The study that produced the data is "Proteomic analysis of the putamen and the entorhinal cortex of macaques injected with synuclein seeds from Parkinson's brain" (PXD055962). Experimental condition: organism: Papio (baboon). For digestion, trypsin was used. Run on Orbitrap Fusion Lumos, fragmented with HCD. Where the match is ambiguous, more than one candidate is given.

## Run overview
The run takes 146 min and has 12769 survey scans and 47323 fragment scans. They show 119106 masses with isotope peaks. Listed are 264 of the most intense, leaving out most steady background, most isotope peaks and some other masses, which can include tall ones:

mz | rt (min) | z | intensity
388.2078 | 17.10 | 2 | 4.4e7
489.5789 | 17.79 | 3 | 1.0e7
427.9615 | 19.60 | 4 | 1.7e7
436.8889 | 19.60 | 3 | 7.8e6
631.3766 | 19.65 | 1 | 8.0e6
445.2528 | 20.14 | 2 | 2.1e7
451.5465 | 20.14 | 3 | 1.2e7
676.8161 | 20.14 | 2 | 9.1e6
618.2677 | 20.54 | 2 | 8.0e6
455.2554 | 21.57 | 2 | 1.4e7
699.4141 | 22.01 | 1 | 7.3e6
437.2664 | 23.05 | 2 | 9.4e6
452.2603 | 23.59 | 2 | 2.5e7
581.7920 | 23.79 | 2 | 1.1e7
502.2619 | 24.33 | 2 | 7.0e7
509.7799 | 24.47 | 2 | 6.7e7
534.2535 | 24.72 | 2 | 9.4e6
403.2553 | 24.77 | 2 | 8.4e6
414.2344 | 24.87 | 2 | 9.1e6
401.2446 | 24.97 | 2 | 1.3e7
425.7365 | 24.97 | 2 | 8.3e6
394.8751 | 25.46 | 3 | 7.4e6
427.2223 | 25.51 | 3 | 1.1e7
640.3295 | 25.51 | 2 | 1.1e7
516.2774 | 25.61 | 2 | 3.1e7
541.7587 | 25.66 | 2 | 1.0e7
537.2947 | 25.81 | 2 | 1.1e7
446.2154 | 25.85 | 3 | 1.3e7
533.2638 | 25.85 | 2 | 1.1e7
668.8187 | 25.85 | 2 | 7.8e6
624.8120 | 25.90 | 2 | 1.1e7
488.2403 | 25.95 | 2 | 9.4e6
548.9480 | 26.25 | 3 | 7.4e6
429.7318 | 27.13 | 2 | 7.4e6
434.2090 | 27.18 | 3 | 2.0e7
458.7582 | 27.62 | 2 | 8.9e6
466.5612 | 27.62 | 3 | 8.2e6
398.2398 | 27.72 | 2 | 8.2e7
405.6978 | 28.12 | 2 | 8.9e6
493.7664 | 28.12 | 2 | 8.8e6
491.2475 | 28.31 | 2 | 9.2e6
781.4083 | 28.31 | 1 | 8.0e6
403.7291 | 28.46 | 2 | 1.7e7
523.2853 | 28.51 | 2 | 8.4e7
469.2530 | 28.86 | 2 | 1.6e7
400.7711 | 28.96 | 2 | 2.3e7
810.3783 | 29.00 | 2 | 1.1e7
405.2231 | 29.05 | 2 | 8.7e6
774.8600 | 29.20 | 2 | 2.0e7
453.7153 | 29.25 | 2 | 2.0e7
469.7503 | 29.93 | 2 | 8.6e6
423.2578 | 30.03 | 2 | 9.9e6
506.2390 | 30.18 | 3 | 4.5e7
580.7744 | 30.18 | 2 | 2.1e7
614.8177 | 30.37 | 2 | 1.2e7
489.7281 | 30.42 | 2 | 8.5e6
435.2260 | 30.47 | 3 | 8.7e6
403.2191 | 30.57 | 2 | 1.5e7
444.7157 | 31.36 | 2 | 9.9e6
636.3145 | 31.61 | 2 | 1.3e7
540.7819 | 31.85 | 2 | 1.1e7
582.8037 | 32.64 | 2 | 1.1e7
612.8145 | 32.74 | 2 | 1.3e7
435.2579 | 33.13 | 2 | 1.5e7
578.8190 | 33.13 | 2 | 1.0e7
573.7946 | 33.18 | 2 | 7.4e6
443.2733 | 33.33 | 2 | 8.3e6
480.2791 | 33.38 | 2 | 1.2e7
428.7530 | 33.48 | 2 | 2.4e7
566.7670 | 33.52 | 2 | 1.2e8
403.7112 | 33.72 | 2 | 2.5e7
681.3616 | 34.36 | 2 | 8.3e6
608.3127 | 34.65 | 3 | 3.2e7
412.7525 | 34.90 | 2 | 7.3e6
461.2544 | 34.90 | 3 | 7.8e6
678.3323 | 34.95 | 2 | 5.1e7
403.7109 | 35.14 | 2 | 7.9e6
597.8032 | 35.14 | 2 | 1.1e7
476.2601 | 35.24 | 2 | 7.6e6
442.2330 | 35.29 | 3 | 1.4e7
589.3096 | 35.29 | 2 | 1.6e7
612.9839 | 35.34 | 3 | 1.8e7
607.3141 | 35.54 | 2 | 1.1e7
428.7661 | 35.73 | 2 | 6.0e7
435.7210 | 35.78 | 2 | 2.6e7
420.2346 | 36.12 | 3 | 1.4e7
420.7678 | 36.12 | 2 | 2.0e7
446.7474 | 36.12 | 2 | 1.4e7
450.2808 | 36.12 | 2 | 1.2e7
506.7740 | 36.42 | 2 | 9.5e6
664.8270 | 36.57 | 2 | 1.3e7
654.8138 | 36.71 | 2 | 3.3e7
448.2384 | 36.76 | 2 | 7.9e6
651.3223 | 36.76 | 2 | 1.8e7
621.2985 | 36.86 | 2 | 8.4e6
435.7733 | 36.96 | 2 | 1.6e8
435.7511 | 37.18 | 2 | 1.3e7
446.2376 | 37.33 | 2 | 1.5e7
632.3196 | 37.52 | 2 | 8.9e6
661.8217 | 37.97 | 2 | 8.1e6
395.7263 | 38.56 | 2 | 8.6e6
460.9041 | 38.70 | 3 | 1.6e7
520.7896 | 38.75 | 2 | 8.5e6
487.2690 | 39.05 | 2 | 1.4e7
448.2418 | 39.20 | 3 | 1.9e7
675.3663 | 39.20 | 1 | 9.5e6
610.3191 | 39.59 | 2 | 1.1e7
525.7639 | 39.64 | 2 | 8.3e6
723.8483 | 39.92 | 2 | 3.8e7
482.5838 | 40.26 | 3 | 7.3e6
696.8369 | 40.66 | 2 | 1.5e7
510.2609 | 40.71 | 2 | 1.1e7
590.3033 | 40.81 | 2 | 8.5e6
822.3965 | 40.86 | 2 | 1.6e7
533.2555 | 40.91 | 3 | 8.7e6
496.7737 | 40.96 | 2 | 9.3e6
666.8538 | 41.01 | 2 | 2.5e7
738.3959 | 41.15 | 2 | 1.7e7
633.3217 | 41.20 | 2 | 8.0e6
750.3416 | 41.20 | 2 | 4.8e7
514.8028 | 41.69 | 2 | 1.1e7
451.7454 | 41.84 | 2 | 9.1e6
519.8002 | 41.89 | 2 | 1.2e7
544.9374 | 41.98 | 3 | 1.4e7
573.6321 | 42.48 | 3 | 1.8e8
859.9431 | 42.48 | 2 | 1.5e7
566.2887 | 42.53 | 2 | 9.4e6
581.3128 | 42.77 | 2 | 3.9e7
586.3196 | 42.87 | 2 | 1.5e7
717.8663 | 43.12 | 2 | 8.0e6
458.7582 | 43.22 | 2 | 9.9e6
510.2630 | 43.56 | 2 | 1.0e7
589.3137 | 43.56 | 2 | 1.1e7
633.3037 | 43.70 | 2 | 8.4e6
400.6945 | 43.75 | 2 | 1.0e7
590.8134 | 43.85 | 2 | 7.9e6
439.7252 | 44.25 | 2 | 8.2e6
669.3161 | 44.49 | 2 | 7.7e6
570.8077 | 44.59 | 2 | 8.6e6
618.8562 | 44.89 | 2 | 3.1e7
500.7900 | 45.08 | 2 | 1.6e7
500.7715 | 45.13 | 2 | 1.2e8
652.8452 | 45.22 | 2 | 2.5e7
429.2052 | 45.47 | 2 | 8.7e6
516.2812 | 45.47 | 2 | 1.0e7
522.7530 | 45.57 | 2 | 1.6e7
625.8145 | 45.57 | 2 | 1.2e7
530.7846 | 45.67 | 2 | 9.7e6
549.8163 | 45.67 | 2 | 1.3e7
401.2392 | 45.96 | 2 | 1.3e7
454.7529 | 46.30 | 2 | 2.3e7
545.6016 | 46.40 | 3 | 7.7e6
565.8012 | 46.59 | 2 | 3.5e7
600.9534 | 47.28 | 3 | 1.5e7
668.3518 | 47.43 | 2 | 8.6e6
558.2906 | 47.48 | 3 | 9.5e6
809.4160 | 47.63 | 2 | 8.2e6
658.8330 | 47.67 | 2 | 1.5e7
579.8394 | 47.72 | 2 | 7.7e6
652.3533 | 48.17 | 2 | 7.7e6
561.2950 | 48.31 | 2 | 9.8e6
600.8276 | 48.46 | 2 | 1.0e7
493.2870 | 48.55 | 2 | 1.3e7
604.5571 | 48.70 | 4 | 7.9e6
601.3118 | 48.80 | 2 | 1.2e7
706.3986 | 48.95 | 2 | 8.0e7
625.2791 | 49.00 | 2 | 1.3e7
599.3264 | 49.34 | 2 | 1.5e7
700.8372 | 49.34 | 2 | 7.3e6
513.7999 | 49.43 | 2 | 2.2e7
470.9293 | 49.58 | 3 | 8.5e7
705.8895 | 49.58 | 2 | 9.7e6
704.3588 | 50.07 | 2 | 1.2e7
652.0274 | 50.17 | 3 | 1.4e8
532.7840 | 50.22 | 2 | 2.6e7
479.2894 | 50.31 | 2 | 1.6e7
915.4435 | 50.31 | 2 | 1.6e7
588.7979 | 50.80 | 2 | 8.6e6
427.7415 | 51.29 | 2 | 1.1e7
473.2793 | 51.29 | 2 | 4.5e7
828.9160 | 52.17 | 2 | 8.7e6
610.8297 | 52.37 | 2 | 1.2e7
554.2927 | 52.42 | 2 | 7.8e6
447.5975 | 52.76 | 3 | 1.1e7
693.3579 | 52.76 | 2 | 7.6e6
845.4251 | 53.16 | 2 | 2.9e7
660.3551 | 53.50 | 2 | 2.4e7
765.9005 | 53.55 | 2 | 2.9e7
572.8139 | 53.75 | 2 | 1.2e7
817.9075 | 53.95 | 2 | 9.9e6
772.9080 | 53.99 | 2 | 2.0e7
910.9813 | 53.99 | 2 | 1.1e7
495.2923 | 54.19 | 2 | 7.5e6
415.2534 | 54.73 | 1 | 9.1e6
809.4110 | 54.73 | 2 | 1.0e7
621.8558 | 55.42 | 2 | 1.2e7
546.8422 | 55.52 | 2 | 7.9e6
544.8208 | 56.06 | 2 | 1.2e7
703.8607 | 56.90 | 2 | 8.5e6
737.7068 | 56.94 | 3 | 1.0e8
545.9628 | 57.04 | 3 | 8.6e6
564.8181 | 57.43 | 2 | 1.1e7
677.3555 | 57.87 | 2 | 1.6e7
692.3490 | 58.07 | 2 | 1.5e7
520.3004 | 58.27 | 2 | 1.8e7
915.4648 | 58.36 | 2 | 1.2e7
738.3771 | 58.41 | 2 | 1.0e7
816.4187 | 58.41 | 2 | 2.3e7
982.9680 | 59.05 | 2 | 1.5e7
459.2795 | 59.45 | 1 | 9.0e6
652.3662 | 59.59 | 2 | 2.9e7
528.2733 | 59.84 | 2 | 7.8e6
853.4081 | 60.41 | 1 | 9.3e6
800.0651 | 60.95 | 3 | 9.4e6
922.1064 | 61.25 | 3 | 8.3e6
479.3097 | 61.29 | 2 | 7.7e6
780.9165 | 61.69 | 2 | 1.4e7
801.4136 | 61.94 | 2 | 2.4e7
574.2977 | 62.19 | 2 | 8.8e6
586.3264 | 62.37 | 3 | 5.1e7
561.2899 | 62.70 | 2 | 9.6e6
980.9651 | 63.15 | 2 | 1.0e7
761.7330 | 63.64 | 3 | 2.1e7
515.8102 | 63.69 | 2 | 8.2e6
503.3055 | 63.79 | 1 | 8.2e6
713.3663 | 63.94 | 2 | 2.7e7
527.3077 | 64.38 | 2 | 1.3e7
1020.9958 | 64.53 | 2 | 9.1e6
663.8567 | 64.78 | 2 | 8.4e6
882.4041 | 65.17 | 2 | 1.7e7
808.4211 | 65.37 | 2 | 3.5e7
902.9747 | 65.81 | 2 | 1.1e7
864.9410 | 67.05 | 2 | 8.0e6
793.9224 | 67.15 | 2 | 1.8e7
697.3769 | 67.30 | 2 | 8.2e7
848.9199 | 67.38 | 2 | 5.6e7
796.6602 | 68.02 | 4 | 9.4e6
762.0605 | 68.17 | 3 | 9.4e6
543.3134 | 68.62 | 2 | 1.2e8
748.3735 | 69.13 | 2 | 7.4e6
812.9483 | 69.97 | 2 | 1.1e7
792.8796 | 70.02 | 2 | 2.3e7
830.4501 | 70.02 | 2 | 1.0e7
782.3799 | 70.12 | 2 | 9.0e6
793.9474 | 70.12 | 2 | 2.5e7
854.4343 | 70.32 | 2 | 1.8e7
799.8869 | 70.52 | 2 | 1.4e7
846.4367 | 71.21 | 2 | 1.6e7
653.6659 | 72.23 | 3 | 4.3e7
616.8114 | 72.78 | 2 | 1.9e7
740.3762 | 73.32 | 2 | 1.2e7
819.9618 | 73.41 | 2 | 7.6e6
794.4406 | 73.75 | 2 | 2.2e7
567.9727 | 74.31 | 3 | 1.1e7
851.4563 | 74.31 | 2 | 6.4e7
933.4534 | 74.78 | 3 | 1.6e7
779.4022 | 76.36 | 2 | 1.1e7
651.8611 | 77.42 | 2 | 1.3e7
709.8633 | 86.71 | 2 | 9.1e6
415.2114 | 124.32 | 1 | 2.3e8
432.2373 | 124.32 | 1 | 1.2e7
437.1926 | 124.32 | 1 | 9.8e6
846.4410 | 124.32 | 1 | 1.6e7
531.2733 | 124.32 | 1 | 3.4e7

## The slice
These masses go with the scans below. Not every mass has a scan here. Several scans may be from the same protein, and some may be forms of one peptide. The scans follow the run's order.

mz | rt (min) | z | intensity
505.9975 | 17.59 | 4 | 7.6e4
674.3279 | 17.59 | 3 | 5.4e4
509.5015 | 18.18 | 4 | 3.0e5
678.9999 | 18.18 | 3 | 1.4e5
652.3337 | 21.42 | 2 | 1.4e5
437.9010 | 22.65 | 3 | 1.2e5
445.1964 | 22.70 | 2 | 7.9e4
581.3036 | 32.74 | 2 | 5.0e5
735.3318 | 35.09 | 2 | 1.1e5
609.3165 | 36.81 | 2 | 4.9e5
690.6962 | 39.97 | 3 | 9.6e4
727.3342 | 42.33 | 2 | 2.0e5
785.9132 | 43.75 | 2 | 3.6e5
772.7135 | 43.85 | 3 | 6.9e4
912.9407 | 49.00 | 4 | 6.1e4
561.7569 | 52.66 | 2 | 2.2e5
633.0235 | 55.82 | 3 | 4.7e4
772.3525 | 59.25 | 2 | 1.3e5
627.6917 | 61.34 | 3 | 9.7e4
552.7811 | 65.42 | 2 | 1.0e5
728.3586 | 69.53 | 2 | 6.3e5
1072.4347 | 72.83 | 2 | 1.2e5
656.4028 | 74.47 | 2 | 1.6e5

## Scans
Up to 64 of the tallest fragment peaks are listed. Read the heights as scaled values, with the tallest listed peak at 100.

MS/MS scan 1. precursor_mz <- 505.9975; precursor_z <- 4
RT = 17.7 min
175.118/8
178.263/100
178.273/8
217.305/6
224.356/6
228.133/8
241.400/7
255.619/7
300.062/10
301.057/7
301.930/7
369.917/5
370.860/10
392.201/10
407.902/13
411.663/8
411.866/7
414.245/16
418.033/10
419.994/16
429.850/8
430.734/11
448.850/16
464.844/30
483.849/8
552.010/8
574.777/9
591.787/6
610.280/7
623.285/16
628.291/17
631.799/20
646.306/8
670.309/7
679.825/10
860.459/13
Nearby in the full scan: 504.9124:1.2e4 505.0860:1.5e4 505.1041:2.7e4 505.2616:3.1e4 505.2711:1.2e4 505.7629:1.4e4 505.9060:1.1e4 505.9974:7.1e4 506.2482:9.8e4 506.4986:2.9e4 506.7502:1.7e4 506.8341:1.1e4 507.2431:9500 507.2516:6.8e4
Possible sequences:
* EKDTATLNC(cam)QSSGSKPAAR (confidence 0.90)
Source protein: Cell adhesion molecule 3 (A0A096NQF2, Papio anubis)
Peak annotations:
- y1+, 175.118
- y4+, 414.245
- y9++, 430.734
- y11++, 574.777
- y12-NH3++, 623.285
- b6-H2O+, 628.291
- y12++, 631.799
- b6+, 646.306
- y13-NH3++, 679.825
- y9+, 860.459

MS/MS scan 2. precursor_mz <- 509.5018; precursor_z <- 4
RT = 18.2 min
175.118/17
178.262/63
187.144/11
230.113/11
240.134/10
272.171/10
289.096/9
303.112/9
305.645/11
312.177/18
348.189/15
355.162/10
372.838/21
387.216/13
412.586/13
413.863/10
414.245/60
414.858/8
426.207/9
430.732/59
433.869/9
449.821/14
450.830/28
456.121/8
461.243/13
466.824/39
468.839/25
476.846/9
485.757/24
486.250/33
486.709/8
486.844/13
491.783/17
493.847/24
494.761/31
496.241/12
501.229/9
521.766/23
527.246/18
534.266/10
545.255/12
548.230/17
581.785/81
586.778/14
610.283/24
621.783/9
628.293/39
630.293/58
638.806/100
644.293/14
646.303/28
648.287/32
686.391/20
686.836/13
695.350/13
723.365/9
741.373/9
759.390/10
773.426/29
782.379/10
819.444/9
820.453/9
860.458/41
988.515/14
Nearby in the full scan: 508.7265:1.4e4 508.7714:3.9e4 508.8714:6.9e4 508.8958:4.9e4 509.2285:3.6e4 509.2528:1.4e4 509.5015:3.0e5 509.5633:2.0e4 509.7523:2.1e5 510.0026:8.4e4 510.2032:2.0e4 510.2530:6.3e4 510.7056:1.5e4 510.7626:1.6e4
Against scan 1, this peptide measures about 14.02 Da heavier. Recurring here: scan 1's b6+, y1+, y4+, y9+ and y9++. Shifted by that mass, divided by the ion's charge: that scan's y11++ to 581.785, y12++ to 638.806.
Possible sequences:
* EKDTATLNC(pam)QSSGSKPAAR (confidence 0.90)
Source protein: Cell adhesion molecule 3 (A0A096NQF2, Papio anubis)
Peak annotations:
- y1+, 175.118
- b2-H2O+, 240.134
- internal NC(pam), 289.096
- internal C(pam)Q, 303.112
- b3-H2O+, 355.162
- y8++, 387.216
- y4+, 414.245
- y12+++, 426.207
- y9++, 430.732
- y10-H2O++, 485.757
- y10-NH3++, 486.250
- y10++, 494.761
- b5-H2O+, 527.246
- b5+, 545.255
- y11++, 581.785
- b6-H2O+, 628.293
- y12-NH3++, 630.293
- y12++, 638.806
- b6+, 646.303
- y7+, 686.391
- y13-NH3++, 686.836
- y13++, 695.350
- b7-H2O+, 741.373
- b7+, 759.390
- y8+, 773.426
- y9+, 860.458
- y10+, 988.515

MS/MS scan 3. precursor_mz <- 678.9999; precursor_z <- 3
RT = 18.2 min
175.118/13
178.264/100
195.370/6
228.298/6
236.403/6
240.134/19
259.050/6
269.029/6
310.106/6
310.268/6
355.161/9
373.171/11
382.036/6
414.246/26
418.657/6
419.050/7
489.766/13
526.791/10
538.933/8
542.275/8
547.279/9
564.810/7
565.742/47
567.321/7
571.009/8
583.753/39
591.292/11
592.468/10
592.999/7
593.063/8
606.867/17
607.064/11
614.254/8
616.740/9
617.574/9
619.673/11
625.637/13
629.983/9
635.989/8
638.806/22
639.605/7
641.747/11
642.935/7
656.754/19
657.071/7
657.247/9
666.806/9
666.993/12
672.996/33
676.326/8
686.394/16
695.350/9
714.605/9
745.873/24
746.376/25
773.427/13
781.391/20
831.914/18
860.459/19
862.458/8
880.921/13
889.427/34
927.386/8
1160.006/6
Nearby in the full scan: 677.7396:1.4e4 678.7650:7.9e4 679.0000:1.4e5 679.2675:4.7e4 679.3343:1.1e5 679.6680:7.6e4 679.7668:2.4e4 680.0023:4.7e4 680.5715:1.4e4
The same neutral mass as scan 2, at another charge and at about the same time. Recurring here: scan 2's y1+, y4+, y7+, y8+, y9+, y12++ and y13++.
Possible sequences:
* EKDTATLNC(pam)QSSGSKPAAR (confidence 0.70)
Source protein: Cell adhesion molecule 3 (A0A096NQF2, Papio anubis), if the peptide is right
Peak annotations:
- y1+, 175.118
- b2-H2O+, 240.134
- b3-H2O+, 355.161
- b3+, 373.171
- y4+, 414.246
- y18+++, 635.989
- y12++, 638.806
- precursor-H2O+++, 672.996
- y7+, 686.394
- y13++, 695.350
- y14++, 745.873
- y14++ isotope, 746.376
- y8+, 773.427
- y15++, 781.391
- y16++, 831.914
- y9+, 860.459
- y17-NH3++, 880.921
- y17++, 889.427

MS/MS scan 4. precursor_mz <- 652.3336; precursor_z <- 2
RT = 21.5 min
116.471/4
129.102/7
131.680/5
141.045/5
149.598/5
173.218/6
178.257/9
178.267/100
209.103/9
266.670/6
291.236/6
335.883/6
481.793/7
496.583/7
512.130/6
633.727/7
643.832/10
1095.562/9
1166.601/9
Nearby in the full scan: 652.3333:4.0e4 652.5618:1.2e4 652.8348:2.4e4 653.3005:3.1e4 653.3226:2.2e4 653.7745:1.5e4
Possible sequences:
* HATRHQAPTER (confidence 0.60)
Source protein: Histone acetyltransferase (KAT7, A0A8I5NLF8, Papio anubis), if the peptide is right
Peak annotations:
- b2+, 209.103
- precursor-NH3++, 643.832
- y9+, 1095.562
- y10+, 1166.601

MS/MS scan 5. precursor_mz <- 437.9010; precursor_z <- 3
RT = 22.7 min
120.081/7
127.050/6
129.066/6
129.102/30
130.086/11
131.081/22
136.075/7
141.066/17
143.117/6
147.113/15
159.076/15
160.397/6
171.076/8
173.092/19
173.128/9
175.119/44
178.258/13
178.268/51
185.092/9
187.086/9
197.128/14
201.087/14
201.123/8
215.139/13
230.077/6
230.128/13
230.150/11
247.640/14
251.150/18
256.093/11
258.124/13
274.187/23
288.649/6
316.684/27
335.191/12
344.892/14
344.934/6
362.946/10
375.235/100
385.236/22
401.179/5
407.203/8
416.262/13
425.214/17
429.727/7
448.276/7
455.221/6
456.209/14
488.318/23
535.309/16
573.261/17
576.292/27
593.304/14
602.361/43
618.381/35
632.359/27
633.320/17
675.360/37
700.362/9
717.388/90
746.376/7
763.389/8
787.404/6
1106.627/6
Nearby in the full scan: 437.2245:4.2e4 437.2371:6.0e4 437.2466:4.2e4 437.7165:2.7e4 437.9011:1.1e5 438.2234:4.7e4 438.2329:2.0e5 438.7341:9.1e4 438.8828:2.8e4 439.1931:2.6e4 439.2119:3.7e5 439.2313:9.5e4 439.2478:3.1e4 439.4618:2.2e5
Possible sequences:
* LHSSPASPSLTSK (confidence 0.99)
Source protein: Protein bassoon (A0A096NDF4, Papio anubis)
Peak annotations:
- y1-H2O+, 129.102
- y1-NH3+, 130.086
- y1+, 147.113
- b2+, 251.150
- y6++, 316.684
- y3+, 335.191
- b4-H2O+, 407.203
- b4+, 425.214
- y4+, 448.276
- y5+, 535.309
- b6+, 593.304
- y6+, 632.359

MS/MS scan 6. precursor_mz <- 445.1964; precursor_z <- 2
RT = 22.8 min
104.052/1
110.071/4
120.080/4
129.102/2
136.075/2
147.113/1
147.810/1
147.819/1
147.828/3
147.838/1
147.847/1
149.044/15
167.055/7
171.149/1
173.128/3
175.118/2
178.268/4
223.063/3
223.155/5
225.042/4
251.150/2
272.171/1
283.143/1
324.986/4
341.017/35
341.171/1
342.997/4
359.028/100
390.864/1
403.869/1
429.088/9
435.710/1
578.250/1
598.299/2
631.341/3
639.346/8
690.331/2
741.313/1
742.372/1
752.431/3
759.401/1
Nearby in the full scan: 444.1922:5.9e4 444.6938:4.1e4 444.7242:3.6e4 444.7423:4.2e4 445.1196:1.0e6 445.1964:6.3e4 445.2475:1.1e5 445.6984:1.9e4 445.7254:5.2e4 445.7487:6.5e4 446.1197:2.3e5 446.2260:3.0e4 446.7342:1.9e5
Possible sequences:
* GSM(ox)YYPR (confidence 0.90)
Source protein: Ganglioside-induced differentiation-associated protein 1 (GDAP1, A0A096NRK0, Papio anubis)
Peak annotations:
- Imm-M, 104.052
- Imm-Y, 136.075
- y1+, 175.118
- y2+, 272.171
- y4+, 598.299

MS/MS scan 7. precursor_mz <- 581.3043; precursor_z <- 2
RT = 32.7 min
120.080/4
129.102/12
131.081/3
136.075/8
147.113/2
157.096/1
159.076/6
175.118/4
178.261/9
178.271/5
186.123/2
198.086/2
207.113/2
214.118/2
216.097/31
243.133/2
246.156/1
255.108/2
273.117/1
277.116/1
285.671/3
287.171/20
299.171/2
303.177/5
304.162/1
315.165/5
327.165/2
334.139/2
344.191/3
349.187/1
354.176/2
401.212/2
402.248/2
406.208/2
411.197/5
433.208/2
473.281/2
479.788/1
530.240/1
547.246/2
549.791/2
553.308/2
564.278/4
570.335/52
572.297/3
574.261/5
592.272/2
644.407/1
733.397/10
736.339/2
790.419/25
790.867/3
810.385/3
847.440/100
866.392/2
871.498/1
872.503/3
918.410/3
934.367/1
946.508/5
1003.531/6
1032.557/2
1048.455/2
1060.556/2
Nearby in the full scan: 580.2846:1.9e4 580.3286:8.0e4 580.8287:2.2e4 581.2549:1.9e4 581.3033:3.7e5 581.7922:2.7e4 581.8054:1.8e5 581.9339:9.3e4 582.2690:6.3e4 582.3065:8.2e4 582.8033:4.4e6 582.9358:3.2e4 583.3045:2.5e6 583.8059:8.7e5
Possible sequences:
* TGGVGGYPAVGAR (confidence 0.99)
Source protein: Rabphilin-3A (RPH3A, A0A096MUB6, Papio anubis)
Peak annotations:
- internal GV-CO, 129.102
- a2+, 131.081
- Imm-Y, 136.075
- internal GV, 157.096
- b2+, 159.076
- y1+, 175.118
- b3-H2O+, 198.086
- internal GGV, 214.118
- b3+, 216.097
- y2+, 246.156
- y6++, 285.671
- a4+, 287.171
- internal AVGA, 299.171
- y3+, 303.177
- b4+, 315.165
- b5-H2O+, 354.176
- y4+, 402.248
- b6-H2O+, 411.197
- y5+, 473.281
- y6-NH3+, 553.308
- a7+, 564.278
- y6+, 570.335
- precursor-H2O++, 572.297
- b7-H2O+, 574.261
- b7+, 592.272
- y7+, 733.397
- y8+, 790.419
- y9+, 847.440
- y10+, 946.508
- y11+, 1003.531
- y12+, 1060.556

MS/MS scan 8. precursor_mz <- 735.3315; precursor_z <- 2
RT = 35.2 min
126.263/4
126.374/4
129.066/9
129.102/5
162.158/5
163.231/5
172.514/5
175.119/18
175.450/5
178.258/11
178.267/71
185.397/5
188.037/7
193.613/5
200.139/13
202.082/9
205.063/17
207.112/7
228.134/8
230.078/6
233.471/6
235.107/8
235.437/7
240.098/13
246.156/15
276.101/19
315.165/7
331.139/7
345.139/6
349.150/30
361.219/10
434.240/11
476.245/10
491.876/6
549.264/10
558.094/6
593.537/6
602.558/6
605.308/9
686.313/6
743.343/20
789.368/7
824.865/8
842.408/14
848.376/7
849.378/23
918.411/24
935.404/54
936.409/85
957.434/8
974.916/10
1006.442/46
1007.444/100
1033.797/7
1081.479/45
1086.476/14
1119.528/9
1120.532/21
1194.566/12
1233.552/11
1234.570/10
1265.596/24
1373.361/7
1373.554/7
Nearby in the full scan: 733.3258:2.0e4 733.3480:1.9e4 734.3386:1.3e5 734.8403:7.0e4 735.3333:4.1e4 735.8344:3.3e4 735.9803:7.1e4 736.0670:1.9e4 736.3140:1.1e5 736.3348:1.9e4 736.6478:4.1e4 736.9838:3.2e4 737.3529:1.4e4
Possible sequences:
* GM(ox)ALYEEEQVER (confidence 0.99)
Source protein: Rabphilin-3A (RPH3A, A0A096MUB6, Papio anubis)
Peak annotations:
- y1+, 175.119
- b2+, 205.063
- b3+, 276.101
- y6+, 789.368
- y7+, 918.411
- y8+, 1081.479
- y9+, 1194.566
- y10+, 1265.596
Probable second peptide in the scan: EQAGGDATENFEDVGHSTDAR, charge 3, m/z 735.98; its peaks: y2+ 246.156, y5+ 549.264, y7+ 743.343, y8+ 842.408, y9+ 957.434, y10+ 1086.476, y11+ 1233.552

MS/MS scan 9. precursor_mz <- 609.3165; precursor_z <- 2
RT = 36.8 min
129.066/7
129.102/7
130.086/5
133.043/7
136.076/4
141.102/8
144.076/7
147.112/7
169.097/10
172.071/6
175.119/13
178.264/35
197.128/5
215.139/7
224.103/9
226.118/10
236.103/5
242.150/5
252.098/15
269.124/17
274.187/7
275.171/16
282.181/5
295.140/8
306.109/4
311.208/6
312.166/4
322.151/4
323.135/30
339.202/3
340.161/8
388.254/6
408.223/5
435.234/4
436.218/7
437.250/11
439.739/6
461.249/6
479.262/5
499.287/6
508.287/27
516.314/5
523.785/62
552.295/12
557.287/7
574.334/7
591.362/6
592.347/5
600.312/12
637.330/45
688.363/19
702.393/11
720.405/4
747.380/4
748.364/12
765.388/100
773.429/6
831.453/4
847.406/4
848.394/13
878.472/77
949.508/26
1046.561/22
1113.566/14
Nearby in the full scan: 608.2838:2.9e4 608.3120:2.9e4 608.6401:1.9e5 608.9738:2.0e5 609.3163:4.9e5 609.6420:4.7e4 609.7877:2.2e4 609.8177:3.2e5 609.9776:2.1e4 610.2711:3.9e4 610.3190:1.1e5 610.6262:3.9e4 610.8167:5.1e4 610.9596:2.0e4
Possible sequences:
* NGPALQEAYVR (confidence 0.99)
Source protein: Drebrin-like protein (DBNL, A0A2I3M4Z2, Papio anubis)
Peak annotations:
- Imm-Y, 136.076
- internal PA-CO, 141.102
- a2+, 144.076
- internal PA, 169.097
- b2+, 172.071
- y1+, 175.119
- internal GPA, 226.118
- internal LQ, 242.150
- b3-NH3+, 252.098
- b3+, 269.124
- y2+, 274.187
- internal PAL, 282.181
- a4+, 312.166
- b4-H2O+, 322.151
- b4-NH3+, 323.135
- internal GPAL, 339.202
- b4+, 340.161
- b5-H2O+, 435.234
- b5-NH3+, 436.218
- y3+, 437.250
- y7++, 439.739
- y4+, 508.287
- y9++, 523.785
- y10++, 552.295
- precursor-H2O++, 600.312
- y5+, 637.330
- y6-H2O+, 747.380
- y6-NH3+, 748.364
- y6+, 765.388
- y7+, 878.472
- y8+, 949.508
- y9+, 1046.561

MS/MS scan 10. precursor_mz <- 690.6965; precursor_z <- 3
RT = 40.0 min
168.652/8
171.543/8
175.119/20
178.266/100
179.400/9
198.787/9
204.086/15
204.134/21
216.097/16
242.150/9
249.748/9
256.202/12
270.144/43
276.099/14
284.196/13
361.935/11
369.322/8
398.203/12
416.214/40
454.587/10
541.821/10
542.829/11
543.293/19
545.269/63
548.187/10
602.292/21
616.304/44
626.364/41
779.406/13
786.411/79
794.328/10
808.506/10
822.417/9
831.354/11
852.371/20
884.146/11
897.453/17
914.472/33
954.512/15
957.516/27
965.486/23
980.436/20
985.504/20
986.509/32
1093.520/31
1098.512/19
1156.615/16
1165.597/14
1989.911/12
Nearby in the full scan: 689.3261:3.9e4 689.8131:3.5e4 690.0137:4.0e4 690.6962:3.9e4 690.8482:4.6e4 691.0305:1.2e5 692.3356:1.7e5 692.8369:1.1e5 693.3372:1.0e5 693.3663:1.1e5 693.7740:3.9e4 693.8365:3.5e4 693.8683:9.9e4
Possible sequences:
* VGSSM(ox)RPLLQAQGLAPSGER (confidence 0.90)
Source protein: Protein bassoon (A0A096NDF4, Papio anubis)
Peak annotations:
- y1+, 175.119
- y4-NH3++, 216.097
- internal GLA, 242.150
- b10++, 543.293
- y5+, 545.269
- y6+, 616.304
- y8+, 786.411
- y9-NH3+, 897.453
- y9+, 914.472
- b9+, 957.516
- y10+, 985.504
- b11+, 1156.615

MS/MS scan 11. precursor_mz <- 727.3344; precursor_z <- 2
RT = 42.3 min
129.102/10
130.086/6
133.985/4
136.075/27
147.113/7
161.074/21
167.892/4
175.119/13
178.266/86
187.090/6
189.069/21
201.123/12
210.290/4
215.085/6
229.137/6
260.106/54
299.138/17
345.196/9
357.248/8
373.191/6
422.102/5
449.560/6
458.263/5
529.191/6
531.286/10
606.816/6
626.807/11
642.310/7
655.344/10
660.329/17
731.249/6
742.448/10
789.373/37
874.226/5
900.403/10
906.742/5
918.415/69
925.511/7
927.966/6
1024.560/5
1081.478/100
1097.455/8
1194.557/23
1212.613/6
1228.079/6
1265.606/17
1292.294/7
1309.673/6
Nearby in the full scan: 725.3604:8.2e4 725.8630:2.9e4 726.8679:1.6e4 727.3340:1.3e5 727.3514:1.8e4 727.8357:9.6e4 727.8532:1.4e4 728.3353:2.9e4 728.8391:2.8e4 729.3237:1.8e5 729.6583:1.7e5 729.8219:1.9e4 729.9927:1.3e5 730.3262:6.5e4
Relative to scan 8, this peptide measures about 15.99 Da lighter. Shared peaks include scan 8's y1+, y6+, y7+, y8+, y9+ and y10+. Shifted by that mass: scan 8's b2+ to 189.069, b3+ to 260.106.
Possible sequences:
* GMALYEEEQVER (confidence 0.99)
Source protein: Rabphilin-3A (RPH3A, A0A096MUB6, Papio anubis)
Peak annotations:
- Imm-Y, 136.075
- a2+, 161.074
- y1+, 175.119
- b2+, 189.069
- b3+, 260.106
- a4+, 345.196
- b4+, 373.191
- y4+, 531.286
- y5+, 660.329
- y6+, 789.373
- y7-H2O+, 900.403
- y7+, 918.415
- y8+, 1081.478
- y9+, 1194.557
- y10+, 1265.606

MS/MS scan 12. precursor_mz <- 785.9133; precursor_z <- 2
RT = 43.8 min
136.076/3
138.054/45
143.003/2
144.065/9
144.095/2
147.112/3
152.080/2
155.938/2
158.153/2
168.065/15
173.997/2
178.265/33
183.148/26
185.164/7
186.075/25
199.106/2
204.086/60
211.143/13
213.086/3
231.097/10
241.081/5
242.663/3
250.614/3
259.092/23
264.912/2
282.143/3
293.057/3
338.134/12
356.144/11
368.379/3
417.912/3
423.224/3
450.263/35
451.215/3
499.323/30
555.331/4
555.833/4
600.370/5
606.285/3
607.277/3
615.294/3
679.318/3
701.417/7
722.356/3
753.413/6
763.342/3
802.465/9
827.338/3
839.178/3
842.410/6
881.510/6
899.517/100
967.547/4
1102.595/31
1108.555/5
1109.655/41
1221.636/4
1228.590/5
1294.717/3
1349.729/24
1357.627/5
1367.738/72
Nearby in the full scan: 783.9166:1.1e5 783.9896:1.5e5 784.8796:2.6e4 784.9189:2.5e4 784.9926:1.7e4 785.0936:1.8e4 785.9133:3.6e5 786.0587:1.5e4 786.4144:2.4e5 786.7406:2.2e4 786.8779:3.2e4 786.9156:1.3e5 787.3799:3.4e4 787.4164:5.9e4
Possible sequences:
* EEPLPTTTPAAIK plus O-linked sugar of composition HexNAc1 (+203.079 Da), site not determined (confidence 0.90)
Source protein: Protein bassoon (A0A096NDF4, Papio anubis)
Peak annotations:
- HexNAc fragment, 138.054
- HexNAc fragment, 144.065
- y1+, 147.112
- HexNAc-2H2O, 168.065
- internal PL-CO, 183.148
- HexNAc-H2O, 186.075
- internal PT, 199.106
- HexNAc, 204.086
- internal PL, 211.143
- a2+, 231.097
- b2-H2O+, 241.081
- b2+, 259.092
- b3-H2O+, 338.134
- b3+, 356.144
- y9++, 450.263
- b4-H2O+, 451.215
- y5+, 499.323
- y11++, 555.331
- y11++ isotope, 555.833
- y6+, 600.370
- y7+, 701.417
- y8+, 802.465
- y9-H2O+, 881.510
- y9+, 899.517
- b11+, 1108.555
- y11+, 1109.655
- b12+, 1221.636
- Y0+, 1367.738

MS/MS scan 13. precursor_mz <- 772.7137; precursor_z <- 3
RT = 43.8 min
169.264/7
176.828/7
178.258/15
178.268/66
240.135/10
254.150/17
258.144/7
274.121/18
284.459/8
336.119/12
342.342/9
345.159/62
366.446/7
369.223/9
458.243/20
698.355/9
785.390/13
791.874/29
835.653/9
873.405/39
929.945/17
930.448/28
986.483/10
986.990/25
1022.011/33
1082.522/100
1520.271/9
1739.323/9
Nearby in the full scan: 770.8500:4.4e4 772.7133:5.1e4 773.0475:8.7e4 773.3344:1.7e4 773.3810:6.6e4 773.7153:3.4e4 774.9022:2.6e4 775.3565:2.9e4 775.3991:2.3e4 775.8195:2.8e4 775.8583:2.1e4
Possible sequences:
* LC(cam)ALLYGDAEKPAESGGSQPPR (confidence 0.90)
Source protein: Glutamate decarboxylase 2 (GAD2, A0A2I3M8B4, Papio anubis)
Peak annotations:
- internal EK-H2O, 240.135
- internal EK, 258.144
- b2+, 274.121
- internal YGD, 336.119
- b3+, 345.159
- y3+, 369.223
- b4+, 458.243
- y7+, 698.355
- y8+, 785.390
- y16++, 791.874
- y17++, 873.405
- y18++, 929.945
- y18++ isotope, 930.448
- y19++, 986.483
- y20++, 1022.011
- y11+, 1082.522

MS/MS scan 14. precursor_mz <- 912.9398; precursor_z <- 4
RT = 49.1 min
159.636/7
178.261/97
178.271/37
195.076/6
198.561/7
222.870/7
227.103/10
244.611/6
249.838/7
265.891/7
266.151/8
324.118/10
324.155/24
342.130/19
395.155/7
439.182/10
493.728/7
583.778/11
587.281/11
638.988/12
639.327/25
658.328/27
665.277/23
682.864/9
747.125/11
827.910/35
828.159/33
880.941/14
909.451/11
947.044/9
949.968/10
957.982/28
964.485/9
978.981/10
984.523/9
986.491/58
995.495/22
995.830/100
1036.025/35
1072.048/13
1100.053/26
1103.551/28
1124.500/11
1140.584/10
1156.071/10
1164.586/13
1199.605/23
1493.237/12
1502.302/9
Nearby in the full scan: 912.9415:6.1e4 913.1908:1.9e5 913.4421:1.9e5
Possible sequences:
* DPEPPEPPTYQAQGAVGPGPHEEQRPYPQGLPGR (confidence 0.90)
Source protein: Protein bassoon (A0A096NDF4, Papio anubis)
Peak annotations:
- b2-H2O+, 195.076
- b3-H2O+, 324.118
- internal PEP, 324.155
- b3+, 342.130
- b4+, 439.182
- internal PPTYQ, 587.281
- y17+++, 638.988
- y17+++ isotope, 639.327
- b6+, 665.277
- y15++, 880.941
- y16++, 909.451
- y17++, 957.982
- y9+, 984.523
- y18++, 986.491
- y28+++, 995.495
- y19++, 1036.025
- y21++, 1100.053
- y23++, 1199.605

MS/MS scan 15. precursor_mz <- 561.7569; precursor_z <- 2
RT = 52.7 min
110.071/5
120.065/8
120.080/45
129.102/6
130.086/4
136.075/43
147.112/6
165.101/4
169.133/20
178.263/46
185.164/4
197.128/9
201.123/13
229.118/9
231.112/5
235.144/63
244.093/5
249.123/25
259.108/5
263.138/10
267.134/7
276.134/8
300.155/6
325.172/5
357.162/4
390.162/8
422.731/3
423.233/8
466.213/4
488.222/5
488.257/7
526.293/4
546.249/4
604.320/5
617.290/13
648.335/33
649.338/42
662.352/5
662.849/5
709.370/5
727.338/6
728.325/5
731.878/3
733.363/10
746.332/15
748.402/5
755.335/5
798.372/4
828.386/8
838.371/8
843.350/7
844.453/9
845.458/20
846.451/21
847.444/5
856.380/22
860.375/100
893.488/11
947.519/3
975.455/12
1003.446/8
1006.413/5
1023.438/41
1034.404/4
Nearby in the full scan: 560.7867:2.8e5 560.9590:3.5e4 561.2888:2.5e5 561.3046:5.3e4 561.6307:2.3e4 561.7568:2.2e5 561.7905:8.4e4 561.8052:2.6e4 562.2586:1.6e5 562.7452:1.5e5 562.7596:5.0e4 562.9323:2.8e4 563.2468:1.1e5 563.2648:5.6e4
Possible sequences: no reliable match

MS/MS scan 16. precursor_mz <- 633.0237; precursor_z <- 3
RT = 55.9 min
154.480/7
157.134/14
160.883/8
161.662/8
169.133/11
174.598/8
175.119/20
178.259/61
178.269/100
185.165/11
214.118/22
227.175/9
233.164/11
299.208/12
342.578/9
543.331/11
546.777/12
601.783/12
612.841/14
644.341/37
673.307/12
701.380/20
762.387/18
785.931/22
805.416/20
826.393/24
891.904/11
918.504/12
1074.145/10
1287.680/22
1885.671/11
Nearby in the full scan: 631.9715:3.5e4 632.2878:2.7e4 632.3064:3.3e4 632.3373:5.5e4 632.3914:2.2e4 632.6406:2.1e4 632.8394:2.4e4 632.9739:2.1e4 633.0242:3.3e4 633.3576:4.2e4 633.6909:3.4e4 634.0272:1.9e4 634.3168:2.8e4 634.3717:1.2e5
Possible sequences:
* AAAIAVLPVTLDTPM(ox)NRK (confidence 0.60)
Source protein: Dihydropteridine reductase (QDPR, A0A2I3NDF6, Papio anubis), if the peptide is right
Peak annotations:
- b3+, 214.118
- y11++, 644.341
- y6+, 762.387
- y14++, 785.931
- y11+, 1287.680

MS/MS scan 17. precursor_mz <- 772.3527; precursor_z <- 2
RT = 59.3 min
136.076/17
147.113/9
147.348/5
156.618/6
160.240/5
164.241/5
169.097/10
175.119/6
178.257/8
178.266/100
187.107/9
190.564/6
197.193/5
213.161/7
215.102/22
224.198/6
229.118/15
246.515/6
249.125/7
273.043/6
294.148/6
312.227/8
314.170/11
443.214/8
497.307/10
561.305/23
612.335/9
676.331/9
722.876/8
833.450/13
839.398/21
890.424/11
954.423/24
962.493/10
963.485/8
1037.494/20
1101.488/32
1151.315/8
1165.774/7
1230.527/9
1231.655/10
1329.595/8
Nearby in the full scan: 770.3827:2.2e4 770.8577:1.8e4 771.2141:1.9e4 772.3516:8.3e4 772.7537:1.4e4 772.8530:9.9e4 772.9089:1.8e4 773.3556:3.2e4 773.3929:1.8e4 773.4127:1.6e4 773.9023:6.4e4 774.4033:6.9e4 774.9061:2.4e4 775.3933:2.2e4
Possible sequences:
* VDVEFDYDGPLM(ox)K (confidence 0.99)
Source protein: 4-aminobutyrate aminotransferase, mitochondrial (ABAT, A0A2I3N2G8, Papio anubis)
Peak annotations:
- Imm-Y, 136.076
- y1+, 147.113
- a2+, 187.107
- b2+, 215.102
- y2+, 294.148
- b3+, 314.170
- b4+, 443.214
- y5-CH4SO+, 497.307
- y5+, 561.305
- y6-CH4SO+, 612.335
- y6+, 676.331
- y7+, 839.398
- y8-CH4SO+, 890.424
- y8+, 954.423
- y9-CH4SO+, 1037.494
- y9+, 1101.488
- y10+, 1230.527
- y11+, 1329.595

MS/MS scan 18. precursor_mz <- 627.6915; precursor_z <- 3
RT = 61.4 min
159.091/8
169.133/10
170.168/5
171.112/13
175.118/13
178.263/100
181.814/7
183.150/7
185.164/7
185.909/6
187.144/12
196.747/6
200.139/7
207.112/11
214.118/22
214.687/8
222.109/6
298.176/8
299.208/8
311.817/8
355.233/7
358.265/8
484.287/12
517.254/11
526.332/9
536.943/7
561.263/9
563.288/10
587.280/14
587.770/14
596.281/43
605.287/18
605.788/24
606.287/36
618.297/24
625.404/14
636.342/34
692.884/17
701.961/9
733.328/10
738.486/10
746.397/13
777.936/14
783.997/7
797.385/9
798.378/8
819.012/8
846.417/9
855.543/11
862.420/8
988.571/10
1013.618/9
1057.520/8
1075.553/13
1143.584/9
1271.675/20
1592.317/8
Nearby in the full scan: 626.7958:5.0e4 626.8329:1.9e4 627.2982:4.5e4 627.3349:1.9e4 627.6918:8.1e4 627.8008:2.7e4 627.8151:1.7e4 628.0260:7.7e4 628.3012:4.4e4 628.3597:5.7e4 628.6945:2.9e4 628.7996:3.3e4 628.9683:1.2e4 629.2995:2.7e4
Possible sequences:
* AAAIAVLPVTLDTPMNRK (confidence 0.90)
Source protein: Dihydropteridine reductase (QDPR, A0A2I3NDF6, Papio anubis)
Peak annotations:
- b3+, 214.118
- y11++, 636.342
- y12++, 692.884
- y6+, 746.397
- y14++, 777.936
- y9+, 1075.553
- y11+, 1271.675

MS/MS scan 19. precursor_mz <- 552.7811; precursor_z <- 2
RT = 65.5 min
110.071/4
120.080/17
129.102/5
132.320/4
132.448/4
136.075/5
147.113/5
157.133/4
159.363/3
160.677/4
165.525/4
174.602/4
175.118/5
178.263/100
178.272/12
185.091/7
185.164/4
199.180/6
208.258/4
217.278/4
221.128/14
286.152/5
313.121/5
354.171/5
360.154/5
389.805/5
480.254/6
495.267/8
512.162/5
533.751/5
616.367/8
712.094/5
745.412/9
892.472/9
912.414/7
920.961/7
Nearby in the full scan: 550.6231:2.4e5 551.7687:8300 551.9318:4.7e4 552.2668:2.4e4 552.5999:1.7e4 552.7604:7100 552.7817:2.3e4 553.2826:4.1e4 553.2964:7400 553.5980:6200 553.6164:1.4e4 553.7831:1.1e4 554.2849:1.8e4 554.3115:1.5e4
Possible sequences:
* DPFEDLLQK (confidence 0.99)
Source protein: DENN domain containing 1A (DENND1A, A0A8I5R5X5, Papio anubis)
Peak annotations:
- Imm-F, 120.080
- y1-H2O+, 129.102
- y1+, 147.113
- a2+, 185.091
- b3+, 360.154
- y8++, 495.267
- y5+, 616.367
- y6+, 745.412
- y7+, 892.472

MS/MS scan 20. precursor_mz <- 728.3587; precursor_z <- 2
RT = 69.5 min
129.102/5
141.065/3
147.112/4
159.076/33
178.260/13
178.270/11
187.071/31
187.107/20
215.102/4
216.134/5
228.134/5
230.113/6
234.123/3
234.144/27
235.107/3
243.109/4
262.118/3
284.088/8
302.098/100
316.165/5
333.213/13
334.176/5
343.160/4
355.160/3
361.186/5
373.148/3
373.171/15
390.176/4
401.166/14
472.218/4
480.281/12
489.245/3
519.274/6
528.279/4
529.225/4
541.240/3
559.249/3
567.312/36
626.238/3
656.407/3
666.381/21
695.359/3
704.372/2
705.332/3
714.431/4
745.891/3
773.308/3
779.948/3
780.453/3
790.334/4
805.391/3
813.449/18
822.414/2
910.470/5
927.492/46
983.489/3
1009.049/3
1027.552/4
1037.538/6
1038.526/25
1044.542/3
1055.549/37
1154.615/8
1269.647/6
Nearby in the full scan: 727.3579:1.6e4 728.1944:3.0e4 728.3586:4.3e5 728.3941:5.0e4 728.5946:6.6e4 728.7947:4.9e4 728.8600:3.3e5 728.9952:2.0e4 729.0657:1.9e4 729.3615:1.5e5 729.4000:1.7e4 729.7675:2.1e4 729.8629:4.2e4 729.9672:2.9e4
Possible sequences:
* DADVQNFVSFVSK (confidence 0.99)
Source protein: Enoyl-CoA delta isomerase 1, mitochondrial (ECI1, A0A8I5N556, Papio anubis)
Peak annotations:
- y1-H2O+, 129.102
- y1+, 147.112
- a2+, 159.076
- b2+, 187.071
- internal VS, 187.107
- internal DV, 215.102
- y2-H2O+, 216.134
- internal VQ, 228.134
- internal NF-CO, 234.123
- y2+, 234.144
- internal SF, 235.107
- internal QN, 243.109
- internal NF, 262.118
- b3-H2O+, 284.088
- b3+, 302.098
- internal FVS-H2O, 316.165
- y3+, 333.213
- internal FVS, 334.176
- internal DVQ, 343.160
- internal NFV, 361.186
- a4+, 373.171
- internal QNF, 390.176
- b4+, 401.166
- y4+, 480.281
- internal VQNF, 489.245
- y9-H2O++, 519.274
- y9++, 528.279
- b5+, 529.225
- y5+, 567.312
- b6-NH3+, 626.238
- y6+, 666.381
- b7-NH3+, 773.308
- b7+, 790.334
- y7+, 813.449
- y8-NH3+, 910.470
- y8+, 927.492
- y9-H2O+, 1037.538
- y9-NH3+, 1038.526
- y9+, 1055.549
- y10+, 1154.615
- y11+, 1269.647

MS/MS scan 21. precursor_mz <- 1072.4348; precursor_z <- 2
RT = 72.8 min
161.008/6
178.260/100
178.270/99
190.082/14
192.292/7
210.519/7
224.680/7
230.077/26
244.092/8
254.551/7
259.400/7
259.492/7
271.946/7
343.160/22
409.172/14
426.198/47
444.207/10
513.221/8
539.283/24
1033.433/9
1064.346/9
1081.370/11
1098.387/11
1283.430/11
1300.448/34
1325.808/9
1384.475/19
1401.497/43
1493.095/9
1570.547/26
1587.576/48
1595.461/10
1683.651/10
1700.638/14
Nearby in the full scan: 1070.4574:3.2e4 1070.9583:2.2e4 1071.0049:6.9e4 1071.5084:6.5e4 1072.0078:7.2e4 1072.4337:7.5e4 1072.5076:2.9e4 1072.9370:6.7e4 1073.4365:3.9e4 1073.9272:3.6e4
Possible sequences:
* DNLTLWTSDQQDEEAGEGN with a sodium ion in place of a proton (+21.982 Da) (unlocalised) (confidence 0.40)
Source protein: Tyrosine 3-monooxygenase/tryptophan 5-monooxygenase activation protein eta (YWHAH, A9CB38, Papio anubis), if the peptide is right
Peak annotations:
- y2+, 190.082
- b2+, 230.077
- internal DQ, 244.092
- b3+, 343.160
- b4-H2O+, 426.198
- b4+, 444.207
- b5-H2O+, 539.283
- y10-NH3+, 1081.370
- y10+, 1098.387
- y12-NH3+, 1283.430
- y12+, 1300.448
- y13-NH3+, 1384.475
- y13+, 1401.497
- y14-NH3+, 1570.547
- y14+, 1587.576

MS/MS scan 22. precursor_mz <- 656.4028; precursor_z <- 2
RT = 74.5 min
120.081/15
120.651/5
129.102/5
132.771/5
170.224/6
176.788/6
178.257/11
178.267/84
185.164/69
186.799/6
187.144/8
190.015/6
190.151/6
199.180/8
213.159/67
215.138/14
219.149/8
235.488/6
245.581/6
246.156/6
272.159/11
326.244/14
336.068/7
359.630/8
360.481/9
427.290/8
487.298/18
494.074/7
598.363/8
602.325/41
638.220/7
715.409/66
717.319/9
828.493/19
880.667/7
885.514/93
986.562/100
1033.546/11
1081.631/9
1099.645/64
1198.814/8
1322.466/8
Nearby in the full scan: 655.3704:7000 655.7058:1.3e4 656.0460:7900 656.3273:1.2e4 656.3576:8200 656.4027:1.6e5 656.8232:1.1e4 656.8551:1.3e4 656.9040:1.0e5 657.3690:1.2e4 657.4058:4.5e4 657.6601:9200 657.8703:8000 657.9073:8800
Possible sequences:
* VLLTGLLDLQAR (confidence 0.99)
Source protein: 4-aminobutyrate aminotransferase, mitochondrial (ABAT, A0A2I3N2G8, Papio anubis)
Peak annotations:
- a2+, 185.164
- internal LT-CO, 187.144
- b2+, 213.159
- internal LT, 215.138
- y2+, 246.156
- internal LTG, 272.159
- b3+, 326.244
- b4+, 427.290
- y4+, 487.298
- y5+, 602.325
- y6+, 715.409
- y7+, 828.493
- y8+, 885.514
- y9+, 986.562
- y10-H2O+, 1081.631
- y10+, 1099.645

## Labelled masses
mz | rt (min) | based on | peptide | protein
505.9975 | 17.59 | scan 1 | EKDTATLNC(cam)QSSGSKPAAR | Cell adhesion molecule 3 (A0A096NQF2)
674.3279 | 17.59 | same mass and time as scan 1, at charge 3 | EKDTATLNC(cam)QSSGSKPAAR | Cell adhesion molecule 3 (A0A096NQF2)
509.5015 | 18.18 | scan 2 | EKDTATLNC(pam)QSSGSKPAAR | Cell adhesion molecule 3 (A0A096NQF2)
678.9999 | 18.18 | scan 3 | EKDTATLNC(pam)QSSGSKPAAR (uncertain) | Cell adhesion molecule 3 (A0A096NQF2), if the peptide is right
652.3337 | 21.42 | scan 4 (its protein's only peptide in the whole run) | HATRHQAPTER (uncertain) | KAT7, if the peptide is right (rests on one peptide)
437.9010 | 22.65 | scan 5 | LHSSPASPSLTSK | Protein bassoon (A0A096NDF4)
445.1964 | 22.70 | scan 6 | GSM(ox)YYPR | GDAP1
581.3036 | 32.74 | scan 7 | TGGVGGYPAVGAR | RPH3A
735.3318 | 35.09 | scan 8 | GM(ox)ALYEEEQVER | RPH3A
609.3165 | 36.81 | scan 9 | NGPALQEAYVR | DBNL
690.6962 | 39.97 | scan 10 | VGSSM(ox)RPLLQAQGLAPSGER | Protein bassoon (A0A096NDF4)
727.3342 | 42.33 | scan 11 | GMALYEEEQVER | RPH3A
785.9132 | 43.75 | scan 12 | EEPLPTTTPAAIK with O-linked sugar of composition HexNAc1 (+203.079 Da); the site is not settled | Protein bassoon (A0A096NDF4)
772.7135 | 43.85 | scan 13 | LC(cam)ALLYGDAEKPAESGGSQPPR | GAD2
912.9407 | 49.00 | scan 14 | DPEPPEPPTYQAQGAVGPGPHEEQRPYPQGLPGR | Protein bassoon (A0A096NDF4)
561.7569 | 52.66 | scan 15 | no label | -
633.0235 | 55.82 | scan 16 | AAAIAVLPVTLDTPM(ox)NRK (uncertain) | QDPR, if the peptide is right
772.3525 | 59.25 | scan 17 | VDVEFDYDGPLM(ox)K | ABAT
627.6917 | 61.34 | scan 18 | AAAIAVLPVTLDTPMNRK | QDPR
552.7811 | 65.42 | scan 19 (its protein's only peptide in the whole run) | DPFEDLLQK | DENND1A (rests on one peptide)
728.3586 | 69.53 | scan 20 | DADVQNFVSFVSK | ECI1
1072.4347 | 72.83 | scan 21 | DNLTLWTSDQQDEEAGEGN with a sodium ion in place of a proton (+21.982 Da) (unlocalised) (only a guess) | YWHAH, if the peptide is right
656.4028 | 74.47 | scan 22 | VLLTGLLDLQAR | ABAT

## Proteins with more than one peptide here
- Scans 5, 10, 12 and 14: 4 peptides of Protein bassoon (A0A096NDF4, Papio anubis). These scans cover residues 77-96, 707-719, 1299-1332 and 1661-1673 of its 2248 residues.
- Scans 7, 8 and 11: 2 peptides of Rabphilin-3A (RPH3A, A0A096MUB6, Papio anubis). These scans cover residues 333-345 and 533-544 of its 694 residues.
- Scans 17 and 22: 2 peptides of 4-aminobutyrate aminotransferase, mitochondrial (ABAT, A0A2I3N2G8, Papio anubis). These scans cover residues 35-47 and 414-425 of its 516 residues.